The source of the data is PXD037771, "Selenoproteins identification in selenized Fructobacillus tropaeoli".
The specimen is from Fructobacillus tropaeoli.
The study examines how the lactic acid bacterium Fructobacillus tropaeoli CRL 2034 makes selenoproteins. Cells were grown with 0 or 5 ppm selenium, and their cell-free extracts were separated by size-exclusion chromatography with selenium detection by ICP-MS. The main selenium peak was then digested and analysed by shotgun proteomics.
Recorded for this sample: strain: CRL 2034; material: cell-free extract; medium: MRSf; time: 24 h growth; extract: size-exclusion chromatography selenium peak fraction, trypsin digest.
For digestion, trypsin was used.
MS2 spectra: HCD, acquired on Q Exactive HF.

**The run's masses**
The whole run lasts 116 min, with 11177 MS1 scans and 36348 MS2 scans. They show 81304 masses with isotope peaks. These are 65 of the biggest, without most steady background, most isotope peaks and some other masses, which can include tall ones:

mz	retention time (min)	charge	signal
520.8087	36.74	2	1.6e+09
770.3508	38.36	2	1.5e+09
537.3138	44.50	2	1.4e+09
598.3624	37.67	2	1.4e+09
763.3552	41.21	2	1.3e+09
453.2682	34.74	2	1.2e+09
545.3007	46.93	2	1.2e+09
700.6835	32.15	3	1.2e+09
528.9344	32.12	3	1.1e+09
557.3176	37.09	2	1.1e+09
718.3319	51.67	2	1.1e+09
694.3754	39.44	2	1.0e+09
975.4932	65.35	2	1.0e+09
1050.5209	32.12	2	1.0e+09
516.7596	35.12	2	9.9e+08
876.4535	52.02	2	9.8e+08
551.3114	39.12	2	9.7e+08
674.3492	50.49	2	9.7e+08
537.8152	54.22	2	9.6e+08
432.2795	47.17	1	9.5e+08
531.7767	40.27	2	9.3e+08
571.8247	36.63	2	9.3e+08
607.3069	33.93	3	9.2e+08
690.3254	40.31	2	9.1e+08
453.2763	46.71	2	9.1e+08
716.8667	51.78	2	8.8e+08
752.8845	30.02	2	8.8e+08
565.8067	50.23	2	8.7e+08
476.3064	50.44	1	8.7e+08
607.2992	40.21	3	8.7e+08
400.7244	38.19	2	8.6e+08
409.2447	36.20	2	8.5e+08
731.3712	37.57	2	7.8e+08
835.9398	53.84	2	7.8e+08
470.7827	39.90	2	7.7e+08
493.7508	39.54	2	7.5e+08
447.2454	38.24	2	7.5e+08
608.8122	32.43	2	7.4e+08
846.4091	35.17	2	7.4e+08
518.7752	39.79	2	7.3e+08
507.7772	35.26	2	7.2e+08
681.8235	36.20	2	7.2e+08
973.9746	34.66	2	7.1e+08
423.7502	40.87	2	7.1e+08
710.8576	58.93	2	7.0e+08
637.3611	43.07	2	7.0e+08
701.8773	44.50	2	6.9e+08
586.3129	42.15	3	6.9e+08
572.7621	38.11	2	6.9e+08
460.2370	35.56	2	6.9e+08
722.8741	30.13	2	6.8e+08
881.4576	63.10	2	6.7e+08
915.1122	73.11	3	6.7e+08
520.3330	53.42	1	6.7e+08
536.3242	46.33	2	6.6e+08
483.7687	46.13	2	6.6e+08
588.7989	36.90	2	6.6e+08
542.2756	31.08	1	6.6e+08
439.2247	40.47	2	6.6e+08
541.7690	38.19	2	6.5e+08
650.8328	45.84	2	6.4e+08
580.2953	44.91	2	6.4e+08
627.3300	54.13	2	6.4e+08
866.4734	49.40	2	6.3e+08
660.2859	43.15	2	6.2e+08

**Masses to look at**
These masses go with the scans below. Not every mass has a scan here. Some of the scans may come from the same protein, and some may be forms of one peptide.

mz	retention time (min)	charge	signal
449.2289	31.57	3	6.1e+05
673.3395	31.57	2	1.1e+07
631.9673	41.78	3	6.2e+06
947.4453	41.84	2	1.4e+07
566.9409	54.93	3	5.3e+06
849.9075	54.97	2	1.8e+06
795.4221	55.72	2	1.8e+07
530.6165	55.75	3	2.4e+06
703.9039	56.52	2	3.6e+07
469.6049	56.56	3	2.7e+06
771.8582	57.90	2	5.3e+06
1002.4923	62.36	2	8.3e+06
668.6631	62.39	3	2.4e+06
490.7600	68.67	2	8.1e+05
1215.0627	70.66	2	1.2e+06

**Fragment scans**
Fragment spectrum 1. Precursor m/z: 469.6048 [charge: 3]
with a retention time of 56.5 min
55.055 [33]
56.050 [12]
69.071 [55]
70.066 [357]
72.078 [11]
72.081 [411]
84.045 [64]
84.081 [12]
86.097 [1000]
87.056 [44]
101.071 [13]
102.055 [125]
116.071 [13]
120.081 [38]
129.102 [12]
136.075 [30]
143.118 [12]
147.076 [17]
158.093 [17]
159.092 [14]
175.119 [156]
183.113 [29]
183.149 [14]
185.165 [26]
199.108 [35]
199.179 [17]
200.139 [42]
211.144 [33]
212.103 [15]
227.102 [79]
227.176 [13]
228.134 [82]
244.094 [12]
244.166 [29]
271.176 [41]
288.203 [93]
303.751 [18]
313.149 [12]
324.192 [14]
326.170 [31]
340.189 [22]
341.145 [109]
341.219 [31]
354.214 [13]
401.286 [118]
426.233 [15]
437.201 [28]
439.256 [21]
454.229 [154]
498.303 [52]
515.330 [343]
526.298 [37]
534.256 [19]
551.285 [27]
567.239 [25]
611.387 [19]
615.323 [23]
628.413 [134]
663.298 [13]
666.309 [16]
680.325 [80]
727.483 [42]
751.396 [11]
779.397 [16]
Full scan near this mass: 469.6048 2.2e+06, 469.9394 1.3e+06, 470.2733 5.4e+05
First choice: LPENPEVINLIR
Estimated confidence: 0.99
Interpreted peaks: 175.12 y(1), 288.20 y(2), 401.29 y(3), 515.33 y(4), 628.41 y(5), 727.48 y(6), 211.14 b(2), 340.19 b(3), 454.23 b(4), 551.29 b(5), 680.33 b(6), 779.40 b(7), 158.09 y(1)-NH3, 271.18 y(2)-NH3, 498.30 y(4)-NH3, 611.39 y(5)-NH3, 437.20 b(4)-NH3, 534.26 b(5)-NH3, 663.30 b(6)-NH3, 183.15 a(2), 426.23 a(4), 751.40 a(7), 199.11 internal PE-CO, 199.18 internal LI-CO, 200.14 internal IN-CO, 212.10 internal NP, 227.10 internal PE, 227.18 internal LI, 228.13 internal IN, 244.09 internal EN, 326.17 internal PEV, 341.15 internal PEN, 341.22 internal INL, 439.26 internal PEVI, 567.24 internal PENPE, 666.31 internal PENPEV, 70.07 imm(P), 72.08 imm(V), 84.05 imm(E-H2O), 86.10 imm(L/I), 87.06 imm(N), 102.06 imm(E)

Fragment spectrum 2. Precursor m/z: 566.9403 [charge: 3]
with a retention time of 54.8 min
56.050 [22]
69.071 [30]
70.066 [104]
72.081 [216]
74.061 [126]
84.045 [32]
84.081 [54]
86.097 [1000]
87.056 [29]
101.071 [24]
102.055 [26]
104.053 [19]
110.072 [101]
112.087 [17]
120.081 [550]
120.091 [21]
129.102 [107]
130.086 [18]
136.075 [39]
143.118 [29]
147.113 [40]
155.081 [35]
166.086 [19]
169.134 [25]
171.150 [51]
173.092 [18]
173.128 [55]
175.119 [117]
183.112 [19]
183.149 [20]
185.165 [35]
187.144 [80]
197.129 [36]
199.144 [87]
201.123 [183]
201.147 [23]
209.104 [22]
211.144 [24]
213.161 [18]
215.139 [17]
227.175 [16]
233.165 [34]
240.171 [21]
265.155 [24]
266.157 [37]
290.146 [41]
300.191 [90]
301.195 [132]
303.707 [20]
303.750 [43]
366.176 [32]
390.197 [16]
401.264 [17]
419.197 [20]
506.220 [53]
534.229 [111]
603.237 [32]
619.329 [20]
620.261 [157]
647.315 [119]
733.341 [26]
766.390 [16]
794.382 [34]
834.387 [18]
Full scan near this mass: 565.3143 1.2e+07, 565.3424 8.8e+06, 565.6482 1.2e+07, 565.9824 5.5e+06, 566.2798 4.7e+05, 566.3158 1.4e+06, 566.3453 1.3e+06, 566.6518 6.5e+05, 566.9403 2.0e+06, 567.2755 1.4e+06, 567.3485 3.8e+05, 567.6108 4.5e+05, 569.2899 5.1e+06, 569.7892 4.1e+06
First choice: RFDDLFATINSEDR
Estimated confidence: 0.99
Interpreted peaks: 175.12 y(1), 290.15 y(2), 506.22 y(4), 620.26 y(5), 733.34 y(6), 834.39 y(7), 419.20 b(3), 534.23 b(4), 647.32 b(5), 794.38 b(6), 603.24 y(5)-NH3, 766.39 a(6), 155.08 internal AT-H2O, 173.09 internal AT, 187.14 internal TI-CO, 197.13 internal TI-H2O, 215.14 internal TI, 74.06 imm(T), 84.05 imm(E-H2O), 86.10 imm(L/I), 87.06 imm(N), 102.06 imm(E), 112.09 imm(R-NH3), 120.08 imm(F)

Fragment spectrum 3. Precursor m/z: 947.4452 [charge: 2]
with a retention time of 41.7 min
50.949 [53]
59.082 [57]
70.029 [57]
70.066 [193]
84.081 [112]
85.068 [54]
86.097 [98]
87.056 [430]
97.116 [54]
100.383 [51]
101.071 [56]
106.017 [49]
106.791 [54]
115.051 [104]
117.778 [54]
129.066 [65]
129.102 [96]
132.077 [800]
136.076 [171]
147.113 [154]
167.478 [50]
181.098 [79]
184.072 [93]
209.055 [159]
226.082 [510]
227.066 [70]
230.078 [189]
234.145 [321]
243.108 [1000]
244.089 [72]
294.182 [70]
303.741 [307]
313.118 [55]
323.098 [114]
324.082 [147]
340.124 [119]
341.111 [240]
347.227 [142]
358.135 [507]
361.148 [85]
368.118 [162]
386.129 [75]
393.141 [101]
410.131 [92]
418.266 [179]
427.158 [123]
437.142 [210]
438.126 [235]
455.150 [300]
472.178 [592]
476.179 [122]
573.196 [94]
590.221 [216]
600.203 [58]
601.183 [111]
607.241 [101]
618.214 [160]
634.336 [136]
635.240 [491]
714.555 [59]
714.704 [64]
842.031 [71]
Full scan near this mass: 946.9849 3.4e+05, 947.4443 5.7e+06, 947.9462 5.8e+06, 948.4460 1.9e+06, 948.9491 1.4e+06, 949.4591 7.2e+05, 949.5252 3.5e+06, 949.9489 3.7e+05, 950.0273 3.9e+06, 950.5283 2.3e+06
First choice: NQDNYPTIQADSEALSK
Estimated confidence: 0.99
Interpreted peaks: 147.11 y(1), 234.15 y(2), 347.23 y(3), 418.27 y(4), 634.34 y(6), 243.11 b(2), 358.14 b(3), 472.18 b(4), 635.24 b(5), 129.10 y(1)-H2O, 226.08 b(2)-NH3, 340.12 b(3)-H2O, 341.11 b(3)-NH3, 455.15 b(4)-NH3, 618.21 b(5)-NH3, 87.06 a(1), 230.08 internal DN, 393.14 internal DNY, 70.07 imm(P), 84.08 imm(K-NH3), 86.10 imm(L/I), 101.07 imm(Q), 136.08 imm(Y)

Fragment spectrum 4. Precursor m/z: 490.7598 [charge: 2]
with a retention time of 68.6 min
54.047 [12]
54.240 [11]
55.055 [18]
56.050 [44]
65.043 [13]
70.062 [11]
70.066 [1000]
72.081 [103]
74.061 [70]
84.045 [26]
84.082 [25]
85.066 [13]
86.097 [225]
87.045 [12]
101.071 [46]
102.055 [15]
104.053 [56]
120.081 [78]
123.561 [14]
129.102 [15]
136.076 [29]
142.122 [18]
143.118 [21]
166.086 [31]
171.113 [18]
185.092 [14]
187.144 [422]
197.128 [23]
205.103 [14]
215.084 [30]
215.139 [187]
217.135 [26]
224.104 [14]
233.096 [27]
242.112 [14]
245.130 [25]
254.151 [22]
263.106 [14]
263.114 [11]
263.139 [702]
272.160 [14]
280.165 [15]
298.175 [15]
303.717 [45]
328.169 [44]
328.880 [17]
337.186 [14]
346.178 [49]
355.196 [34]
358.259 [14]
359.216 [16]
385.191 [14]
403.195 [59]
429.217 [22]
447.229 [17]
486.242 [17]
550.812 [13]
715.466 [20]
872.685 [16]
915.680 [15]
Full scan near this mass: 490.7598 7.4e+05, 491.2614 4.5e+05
First choice: TLMTLGTPF
Estimated confidence: 0.98
Interpreted peaks: 166.09 y(1), 263.14 y(2), 215.14 b(2), 346.18 b(3), 447.23 b(4), 245.13 y(2)-H2O, 403.20 y(4)-H2O, 197.13 b(2)-H2O, 328.17 b(3)-H2O, 429.22 b(4)-H2O, 74.06 a(1), 187.14 a(2), 143.12 internal LG-CO, 171.11 internal LG, 215.08 internal MT-H2O, 233.10 internal MT, 254.15 internal TLG-H2O, 272.16 internal TLG, 70.07 imm(P), 86.10 imm(L/I), 104.05 imm(M), 120.08 imm(F)

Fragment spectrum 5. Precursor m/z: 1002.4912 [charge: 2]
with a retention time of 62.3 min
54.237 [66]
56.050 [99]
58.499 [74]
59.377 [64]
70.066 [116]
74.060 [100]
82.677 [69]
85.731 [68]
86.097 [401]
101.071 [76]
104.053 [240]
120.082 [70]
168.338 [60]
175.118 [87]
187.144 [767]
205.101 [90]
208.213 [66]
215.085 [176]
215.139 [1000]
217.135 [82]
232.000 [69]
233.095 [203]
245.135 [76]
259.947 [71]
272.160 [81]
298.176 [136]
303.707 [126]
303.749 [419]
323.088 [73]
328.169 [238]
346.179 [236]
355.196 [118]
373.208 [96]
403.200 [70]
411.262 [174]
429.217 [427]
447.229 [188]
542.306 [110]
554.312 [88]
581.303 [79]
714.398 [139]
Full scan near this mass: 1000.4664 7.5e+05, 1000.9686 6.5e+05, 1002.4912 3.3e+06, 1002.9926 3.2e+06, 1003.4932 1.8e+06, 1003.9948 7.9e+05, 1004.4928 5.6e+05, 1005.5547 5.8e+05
Relative to scan 4, the neutral mass is about 1023.46 Da heavier. Shared peaks include that scan's b(2), b(3) and b(4).
First choice: TLMTLGTPFNFSETSTTR
Estimated confidence: 0.60
Other candidates: anything else (confidence 0.40)
Interpreted peaks: 175.12 y(1), 215.14 b(2), 346.18 b(3), 447.23 b(4), 328.17 b(3)-H2O, 429.22 b(4)-H2O, 542.31 b(5)-H2O, 74.06 a(1), 187.14 a(2), 205.10 internal MT-CO, 215.09 internal MT-H2O, 233.10 internal MT, 272.16 internal TLG, 373.21 internal TLGT, 403.20 internal MTLG, 70.07 imm(P), 86.10 imm(L/I), 104.05 imm(M), 120.08 imm(F)

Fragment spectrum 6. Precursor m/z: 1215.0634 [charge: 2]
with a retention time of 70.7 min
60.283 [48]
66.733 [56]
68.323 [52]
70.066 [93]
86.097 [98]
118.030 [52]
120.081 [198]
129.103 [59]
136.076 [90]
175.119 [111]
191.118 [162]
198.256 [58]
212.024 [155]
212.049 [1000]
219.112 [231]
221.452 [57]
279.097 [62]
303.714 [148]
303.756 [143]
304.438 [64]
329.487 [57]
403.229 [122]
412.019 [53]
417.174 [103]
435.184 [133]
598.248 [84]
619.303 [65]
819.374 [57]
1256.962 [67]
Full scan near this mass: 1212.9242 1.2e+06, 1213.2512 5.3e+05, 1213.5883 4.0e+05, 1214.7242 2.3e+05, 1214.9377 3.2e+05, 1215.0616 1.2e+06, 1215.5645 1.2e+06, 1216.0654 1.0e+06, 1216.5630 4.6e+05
First choice: unknown

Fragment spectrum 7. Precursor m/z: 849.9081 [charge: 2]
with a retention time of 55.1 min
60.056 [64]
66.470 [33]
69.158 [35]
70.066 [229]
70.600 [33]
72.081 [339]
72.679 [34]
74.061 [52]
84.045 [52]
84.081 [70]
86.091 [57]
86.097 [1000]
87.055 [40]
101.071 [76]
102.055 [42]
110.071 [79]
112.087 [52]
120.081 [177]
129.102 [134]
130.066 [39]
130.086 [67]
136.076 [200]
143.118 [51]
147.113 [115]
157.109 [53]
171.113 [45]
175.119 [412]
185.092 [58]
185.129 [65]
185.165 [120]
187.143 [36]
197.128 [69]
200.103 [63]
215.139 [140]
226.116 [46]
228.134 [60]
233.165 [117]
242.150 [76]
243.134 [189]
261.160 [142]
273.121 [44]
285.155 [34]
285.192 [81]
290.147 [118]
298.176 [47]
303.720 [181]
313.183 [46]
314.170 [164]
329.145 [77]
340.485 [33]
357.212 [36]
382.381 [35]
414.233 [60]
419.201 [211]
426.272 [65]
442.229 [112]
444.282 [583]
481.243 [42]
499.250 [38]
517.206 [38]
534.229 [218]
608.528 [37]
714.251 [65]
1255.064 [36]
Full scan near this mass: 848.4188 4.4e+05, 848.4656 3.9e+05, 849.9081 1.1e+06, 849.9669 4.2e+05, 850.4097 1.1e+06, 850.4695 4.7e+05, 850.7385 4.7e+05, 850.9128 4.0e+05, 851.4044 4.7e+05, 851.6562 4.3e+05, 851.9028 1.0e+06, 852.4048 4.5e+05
Same neutral mass as scan 2, in a different charge state and at about the same time. Recurring here: scan 2's b(3), b(4), y(1) and y(2).
First choice: RFDDLFATINSEDR
Estimated confidence: 0.90
Interpreted peaks: 175.12 y(1), 290.15 y(2), 419.20 b(3), 534.23 b(4), 157.11 y(1)-H2O, 273.12 y(2)-NH3, 517.21 b(4)-NH3, 74.06 imm(T), 84.05 imm(E-H2O), 86.10 imm(L/I), 87.06 imm(N), 102.06 imm(E), 112.09 imm(R-NH3), 120.08 imm(F)

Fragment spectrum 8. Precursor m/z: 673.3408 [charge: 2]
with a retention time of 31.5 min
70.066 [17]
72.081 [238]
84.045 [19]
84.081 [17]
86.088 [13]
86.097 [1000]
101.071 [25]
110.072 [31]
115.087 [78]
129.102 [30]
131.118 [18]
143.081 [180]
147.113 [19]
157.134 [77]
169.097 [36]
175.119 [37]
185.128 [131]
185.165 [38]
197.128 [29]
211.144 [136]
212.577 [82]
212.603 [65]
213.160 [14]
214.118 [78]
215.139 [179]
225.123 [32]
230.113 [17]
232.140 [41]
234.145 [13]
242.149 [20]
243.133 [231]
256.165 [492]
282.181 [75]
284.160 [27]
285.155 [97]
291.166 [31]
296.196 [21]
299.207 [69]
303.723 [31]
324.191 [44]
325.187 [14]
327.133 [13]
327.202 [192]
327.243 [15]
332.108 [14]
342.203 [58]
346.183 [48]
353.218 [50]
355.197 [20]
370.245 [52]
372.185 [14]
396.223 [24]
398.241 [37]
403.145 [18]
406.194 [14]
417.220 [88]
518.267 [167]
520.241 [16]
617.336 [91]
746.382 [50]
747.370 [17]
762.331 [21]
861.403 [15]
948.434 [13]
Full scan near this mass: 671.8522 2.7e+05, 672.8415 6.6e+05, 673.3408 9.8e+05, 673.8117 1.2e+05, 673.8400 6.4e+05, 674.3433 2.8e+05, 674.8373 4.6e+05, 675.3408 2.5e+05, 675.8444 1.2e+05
First choice: ELVLQNQNDGSK isolated at M+1
Estimated confidence: 0.85
Other candidates: anything else (confidence 0.15)
Interpreted peaks: 147.11 y(1), 234.15 y(2), 291.17 y(3), 406.19 y(4), 520.24 y(5), 762.33 y(7), 243.13 b(2), 342.20 b(3), 129.10 y(1)-H2O, 225.12 b(2)-H2O, 324.19 b(3)-H2O, 215.14 a(2), 72.08 imm(V), 84.05 imm(E-H2O), 84.08 imm(K-NH3), 86.10 imm(L/I), 101.07 imm(Q)

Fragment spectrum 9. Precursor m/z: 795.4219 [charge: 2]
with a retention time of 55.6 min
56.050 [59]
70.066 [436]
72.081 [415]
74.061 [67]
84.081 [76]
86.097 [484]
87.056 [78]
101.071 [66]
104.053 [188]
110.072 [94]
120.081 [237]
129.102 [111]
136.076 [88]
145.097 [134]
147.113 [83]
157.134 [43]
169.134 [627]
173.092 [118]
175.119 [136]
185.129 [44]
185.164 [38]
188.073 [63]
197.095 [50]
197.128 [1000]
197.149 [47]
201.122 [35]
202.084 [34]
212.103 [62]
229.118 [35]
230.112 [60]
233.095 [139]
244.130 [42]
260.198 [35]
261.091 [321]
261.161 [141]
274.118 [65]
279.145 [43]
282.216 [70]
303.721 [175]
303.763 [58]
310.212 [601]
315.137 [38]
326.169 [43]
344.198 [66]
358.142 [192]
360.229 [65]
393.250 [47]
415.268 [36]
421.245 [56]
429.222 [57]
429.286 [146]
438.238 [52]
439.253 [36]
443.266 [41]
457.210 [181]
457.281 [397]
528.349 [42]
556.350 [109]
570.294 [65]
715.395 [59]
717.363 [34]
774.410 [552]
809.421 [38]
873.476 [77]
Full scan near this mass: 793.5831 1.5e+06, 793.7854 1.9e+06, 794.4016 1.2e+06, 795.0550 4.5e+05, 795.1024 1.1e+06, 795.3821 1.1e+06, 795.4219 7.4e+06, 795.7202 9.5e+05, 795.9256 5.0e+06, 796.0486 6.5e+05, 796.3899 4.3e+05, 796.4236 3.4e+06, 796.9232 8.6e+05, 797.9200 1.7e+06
First choice: MEPVIFVPGSSATVR
Estimated confidence: 0.99
Interpreted peaks: 175.12 y(1), 774.41 y(8), 873.48 y(9), 261.09 b(2), 358.14 b(3), 457.21 b(4), 570.29 b(5), 717.36 b(6), 233.10 a(2), 310.21 internal PVI, 326.17 internal EPV, 344.20 internal FVP, 360.23 internal VIF, 439.25 internal EPVI, 457.28 internal PVIF, 556.35 internal PVIFV, 70.07 imm(P), 72.08 imm(V), 74.06 imm(T), 86.10 imm(L/I), 104.05 imm(M), 120.08 imm(F)

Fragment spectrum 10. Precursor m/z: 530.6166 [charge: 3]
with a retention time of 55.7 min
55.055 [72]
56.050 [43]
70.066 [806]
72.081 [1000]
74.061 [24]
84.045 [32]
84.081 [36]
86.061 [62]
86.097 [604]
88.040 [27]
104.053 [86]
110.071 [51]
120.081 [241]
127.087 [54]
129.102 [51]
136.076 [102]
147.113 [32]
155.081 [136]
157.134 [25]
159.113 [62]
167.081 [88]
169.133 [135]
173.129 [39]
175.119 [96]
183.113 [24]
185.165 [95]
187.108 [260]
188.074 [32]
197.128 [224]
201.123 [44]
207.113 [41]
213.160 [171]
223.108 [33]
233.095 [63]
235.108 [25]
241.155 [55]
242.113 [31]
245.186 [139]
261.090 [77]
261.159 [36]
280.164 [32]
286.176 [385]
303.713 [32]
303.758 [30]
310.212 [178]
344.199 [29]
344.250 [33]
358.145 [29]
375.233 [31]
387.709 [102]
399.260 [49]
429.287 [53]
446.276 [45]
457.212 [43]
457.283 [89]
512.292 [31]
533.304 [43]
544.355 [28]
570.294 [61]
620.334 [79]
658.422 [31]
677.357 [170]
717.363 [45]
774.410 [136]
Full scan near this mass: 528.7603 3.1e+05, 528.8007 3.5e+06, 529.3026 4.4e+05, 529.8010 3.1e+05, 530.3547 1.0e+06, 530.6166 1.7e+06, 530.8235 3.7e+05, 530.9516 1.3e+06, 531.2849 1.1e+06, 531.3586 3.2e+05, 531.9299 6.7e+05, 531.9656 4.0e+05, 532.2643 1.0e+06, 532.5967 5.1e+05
Same neutral mass as scan 9, at another charge and at about the same time. The peaks in common include scan 9's b(2), b(3), b(4), b(5), b(6), y(1) and y(8).
First choice: MEPVIFVPGSSATVR
Estimated confidence: 0.99
Interpreted peaks: 175.12 y(1), 375.23 y(3), 446.28 y(4), 533.30 y(5), 620.33 y(6), 677.36 y(7), 774.41 y(8), 387.71 y(8)++, 261.09 b(2), 358.15 b(3), 457.21 b(4), 570.29 b(5), 717.36 b(6), 233.10 a(2), 127.09 internal PG-CO, 155.08 internal PG, 169.13 internal PV-CO, 173.13 internal TV-CO, 183.11 internal TV-H2O, 185.17 internal VI-CO, 197.13 internal PV, 201.12 internal TV, 213.16 internal VI, 242.11 internal PGS, 261.16 internal IF, 310.21 internal PVI, 344.20 internal FVP, 457.28 internal PVIF, 70.07 imm(P), 72.08 imm(V), 74.06 imm(T), 84.05 imm(E-H2O), 86.10 imm(L/I), 104.05 imm(M), 120.08 imm(F)

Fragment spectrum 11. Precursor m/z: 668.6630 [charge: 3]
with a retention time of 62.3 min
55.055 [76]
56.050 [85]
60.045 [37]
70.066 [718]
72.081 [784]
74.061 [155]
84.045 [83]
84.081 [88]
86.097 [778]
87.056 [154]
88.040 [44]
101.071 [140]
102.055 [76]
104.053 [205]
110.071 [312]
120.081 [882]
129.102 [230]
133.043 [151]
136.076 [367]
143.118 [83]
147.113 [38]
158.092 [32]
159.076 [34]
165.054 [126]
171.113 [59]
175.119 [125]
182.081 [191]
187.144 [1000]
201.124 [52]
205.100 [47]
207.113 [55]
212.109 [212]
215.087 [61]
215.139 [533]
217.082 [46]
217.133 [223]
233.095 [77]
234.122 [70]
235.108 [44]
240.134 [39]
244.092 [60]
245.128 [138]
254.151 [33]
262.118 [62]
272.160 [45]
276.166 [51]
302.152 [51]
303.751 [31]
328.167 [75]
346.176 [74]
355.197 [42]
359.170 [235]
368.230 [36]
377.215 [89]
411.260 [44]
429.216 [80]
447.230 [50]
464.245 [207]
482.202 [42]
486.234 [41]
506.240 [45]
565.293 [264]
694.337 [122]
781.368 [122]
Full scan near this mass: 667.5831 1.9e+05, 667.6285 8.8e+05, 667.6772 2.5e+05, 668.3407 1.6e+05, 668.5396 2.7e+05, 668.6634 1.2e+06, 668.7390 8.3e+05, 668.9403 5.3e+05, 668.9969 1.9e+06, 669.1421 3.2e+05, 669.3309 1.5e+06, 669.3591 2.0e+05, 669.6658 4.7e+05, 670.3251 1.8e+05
Compared with scan 4, the neutral mass is about 1023.46 Da heavier. Shared peaks include that scan's b(2), b(3) and b(4).
First choice: TLMTLGTPFNFSETSTTR
Estimated confidence: 0.99
Interpreted peaks: 175.12 y(1), 276.17 y(2), 377.22 y(3), 464.25 y(4), 565.29 y(5), 694.34 y(6), 781.37 y(7), 215.14 b(2), 346.18 b(3), 447.23 b(4), 158.09 y(1)-NH3, 328.17 b(3)-H2O, 429.22 b(4)-H2O, 74.06 a(1), 187.14 a(2), 143.12 internal LG-CO, 159.08 internal GT, 171.11 internal LG, 205.10 internal MT-CO, 207.11 internal FS-CO, 215.09 internal MT-H2O, 217.08 internal SE, 217.13 internal PF-CO, 233.10 internal MT, 234.12 internal FN-CO, 235.11 internal FS, 245.13 internal PF, 254.15 internal TLG-H2O, 262.12 internal FN, 272.16 internal TLG, 359.17 internal PFN, 506.24 internal PFNF, 60.05 imm(S), 70.07 imm(P), 84.05 imm(E-H2O), 86.10 imm(L/I), 87.06 imm(N), 102.06 imm(E), 104.05 imm(M), 120.08 imm(F)

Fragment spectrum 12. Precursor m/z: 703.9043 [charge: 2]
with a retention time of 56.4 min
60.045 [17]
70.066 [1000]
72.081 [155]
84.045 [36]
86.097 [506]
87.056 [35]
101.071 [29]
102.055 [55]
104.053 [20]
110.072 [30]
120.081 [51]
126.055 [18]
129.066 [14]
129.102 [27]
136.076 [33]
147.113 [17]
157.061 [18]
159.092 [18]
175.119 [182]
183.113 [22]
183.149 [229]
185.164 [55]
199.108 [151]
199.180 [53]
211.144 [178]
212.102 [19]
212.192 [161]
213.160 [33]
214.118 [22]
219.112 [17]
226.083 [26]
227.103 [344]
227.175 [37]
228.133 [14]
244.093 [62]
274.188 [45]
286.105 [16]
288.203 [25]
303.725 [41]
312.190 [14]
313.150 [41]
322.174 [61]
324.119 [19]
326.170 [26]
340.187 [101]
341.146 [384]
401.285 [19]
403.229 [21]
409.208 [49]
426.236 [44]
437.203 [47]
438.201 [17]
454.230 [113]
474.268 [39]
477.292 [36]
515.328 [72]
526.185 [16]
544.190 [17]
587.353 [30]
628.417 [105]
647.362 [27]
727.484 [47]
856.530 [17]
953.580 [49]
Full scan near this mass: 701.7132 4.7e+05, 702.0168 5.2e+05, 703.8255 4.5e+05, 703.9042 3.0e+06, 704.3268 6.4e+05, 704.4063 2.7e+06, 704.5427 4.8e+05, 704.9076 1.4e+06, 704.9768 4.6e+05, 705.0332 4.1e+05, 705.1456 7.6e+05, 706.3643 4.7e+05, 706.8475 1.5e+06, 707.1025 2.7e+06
Same neutral mass as scan 1, in a different charge state and at about the same time. Recurring here: that scan's b(3), b(4), y(1), y(2), y(3), y(4), y(5) and y(6).
First choice: LPENPEVINLIR
Estimated confidence: 0.99
Interpreted peaks: 175.12 y(1), 288.20 y(2), 401.29 y(3), 515.33 y(4), 628.42 y(5), 727.48 y(6), 856.53 y(7), 953.58 y(8), 477.29 y(8)++, 647.36 y(11)++, 211.14 b(2), 340.19 b(3), 454.23 b(4), 322.17 b(3)-H2O, 437.20 b(4)-NH3, 183.15 a(2), 312.19 a(3), 426.24 a(4), 185.16 internal VI-CO, 199.11 internal PE-CO, 199.18 internal LI-CO, 212.10 internal NP, 213.16 internal VI, 226.08 internal EN-H2O, 227.10 internal PE, 227.18 internal LI, 228.13 internal IN, 244.09 internal EN, 326.17 internal PEV, 341.15 internal PEN, 438.20 internal PENP, 70.07 imm(P), 72.08 imm(V), 84.05 imm(E-H2O), 86.10 imm(L/I), 87.06 imm(N), 102.06 imm(E)

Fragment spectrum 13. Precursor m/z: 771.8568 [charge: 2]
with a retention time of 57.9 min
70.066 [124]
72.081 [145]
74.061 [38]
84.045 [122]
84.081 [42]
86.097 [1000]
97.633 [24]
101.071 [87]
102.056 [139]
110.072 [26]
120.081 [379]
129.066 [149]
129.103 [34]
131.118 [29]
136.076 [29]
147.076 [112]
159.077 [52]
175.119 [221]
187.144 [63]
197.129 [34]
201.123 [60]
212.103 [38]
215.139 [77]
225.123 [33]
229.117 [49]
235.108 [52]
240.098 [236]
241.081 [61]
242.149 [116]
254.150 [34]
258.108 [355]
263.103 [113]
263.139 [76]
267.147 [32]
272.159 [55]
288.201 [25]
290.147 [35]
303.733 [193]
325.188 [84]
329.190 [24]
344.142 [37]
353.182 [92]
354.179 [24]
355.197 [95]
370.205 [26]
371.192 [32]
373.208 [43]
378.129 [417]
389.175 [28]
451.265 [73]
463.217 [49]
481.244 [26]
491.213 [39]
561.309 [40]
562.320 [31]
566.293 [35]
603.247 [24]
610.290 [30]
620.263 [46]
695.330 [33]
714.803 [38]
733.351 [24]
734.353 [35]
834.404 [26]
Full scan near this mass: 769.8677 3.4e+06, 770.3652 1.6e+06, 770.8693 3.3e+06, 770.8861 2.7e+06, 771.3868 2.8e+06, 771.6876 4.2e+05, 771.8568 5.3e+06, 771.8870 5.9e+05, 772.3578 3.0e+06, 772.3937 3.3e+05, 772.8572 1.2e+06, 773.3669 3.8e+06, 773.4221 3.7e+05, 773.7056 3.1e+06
Compared with scan 2, this peptide measures about 156.10 Da lighter. Recurring here: scan 2's y(1), y(2), y(5) and y(6). Shifted by that mass: that scan's b(3) to 263.10 (b(2) here), b(4) to 378.13 (b(3) here), b(5) to 491.21 (b(4) here).
First choice: FDDLFATINSEDR
Estimated confidence: 0.99
Interpreted peaks: 175.12 y(1), 290.15 y(2), 620.26 y(5), 733.35 y(6), 263.10 b(2), 378.13 b(3), 491.21 b(4), 235.11 a(2), 463.22 a(4), 74.06 imm(T), 84.05 imm(E-H2O), 86.10 imm(L/I), 102.06 imm(E), 120.08 imm(F)

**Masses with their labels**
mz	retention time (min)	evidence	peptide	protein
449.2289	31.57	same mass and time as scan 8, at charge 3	ELVLQNQNDGSK isolated at M+1	Uncharacterized conserved protein with an alpha/beta hydrolase fold (A0ABN9YUK2)
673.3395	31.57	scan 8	ELVLQNQNDGSK isolated at M+1	Uncharacterized conserved protein with an alpha/beta hydrolase fold (A0ABN9YUK2)
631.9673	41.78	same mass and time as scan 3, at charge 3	NQDNYPTIQADSEALSK	Uncharacterized conserved protein with an alpha/beta hydrolase fold (A0ABN9YUK2)
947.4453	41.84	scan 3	NQDNYPTIQADSEALSK	Uncharacterized conserved protein with an alpha/beta hydrolase fold (A0ABN9YUK2)
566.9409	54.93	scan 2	RFDDLFATINSEDR	Uncharacterized conserved protein with an alpha/beta hydrolase fold (A0ABN9YUK2)
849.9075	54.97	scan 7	RFDDLFATINSEDR	Uncharacterized conserved protein with an alpha/beta hydrolase fold (A0ABN9YUK2)
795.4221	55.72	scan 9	MEPVIFVPGSSATVR	Uncharacterized conserved protein with an alpha/beta hydrolase fold (A0ABN9YUK2)
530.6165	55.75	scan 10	MEPVIFVPGSSATVR	Uncharacterized conserved protein with an alpha/beta hydrolase fold (A0ABN9YUK2)
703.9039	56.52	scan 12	LPENPEVINLIR	Uncharacterized conserved protein with an alpha/beta hydrolase fold (A0ABN9YUK2)
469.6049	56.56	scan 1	LPENPEVINLIR	Uncharacterized conserved protein with an alpha/beta hydrolase fold (A0ABN9YUK2)
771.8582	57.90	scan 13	FDDLFATINSEDR	Uncharacterized conserved protein with an alpha/beta hydrolase fold (A0ABN9YUK2)
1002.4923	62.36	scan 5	TLMTLGTPFNFSETSTTR (uncertain)	Uncharacterized conserved protein with an alpha/beta hydrolase fold (A0ABN9YUK2), if the peptide is right
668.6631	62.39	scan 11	TLMTLGTPFNFSETSTTR	Uncharacterized conserved protein with an alpha/beta hydrolase fold (A0ABN9YUK2)
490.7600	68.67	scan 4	TLMTLGTPF	Uncharacterized conserved protein with an alpha/beta hydrolase fold (A0ABN9YUK2)
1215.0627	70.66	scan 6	unlabelled	-

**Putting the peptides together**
- Scans 1, 2, 3, 4, 7, 8, 9, 10, 11, 12 and 13: 8 peptides of Uncharacterized conserved protein with an alpha/beta hydrolase fold (R53137_KAKDMLNK_00779, A0ABN9YUK2). These scans cover residues 42-70, 110-126, 169-186 and 256-279 of its 294 residues. Scan 5 may belong here too.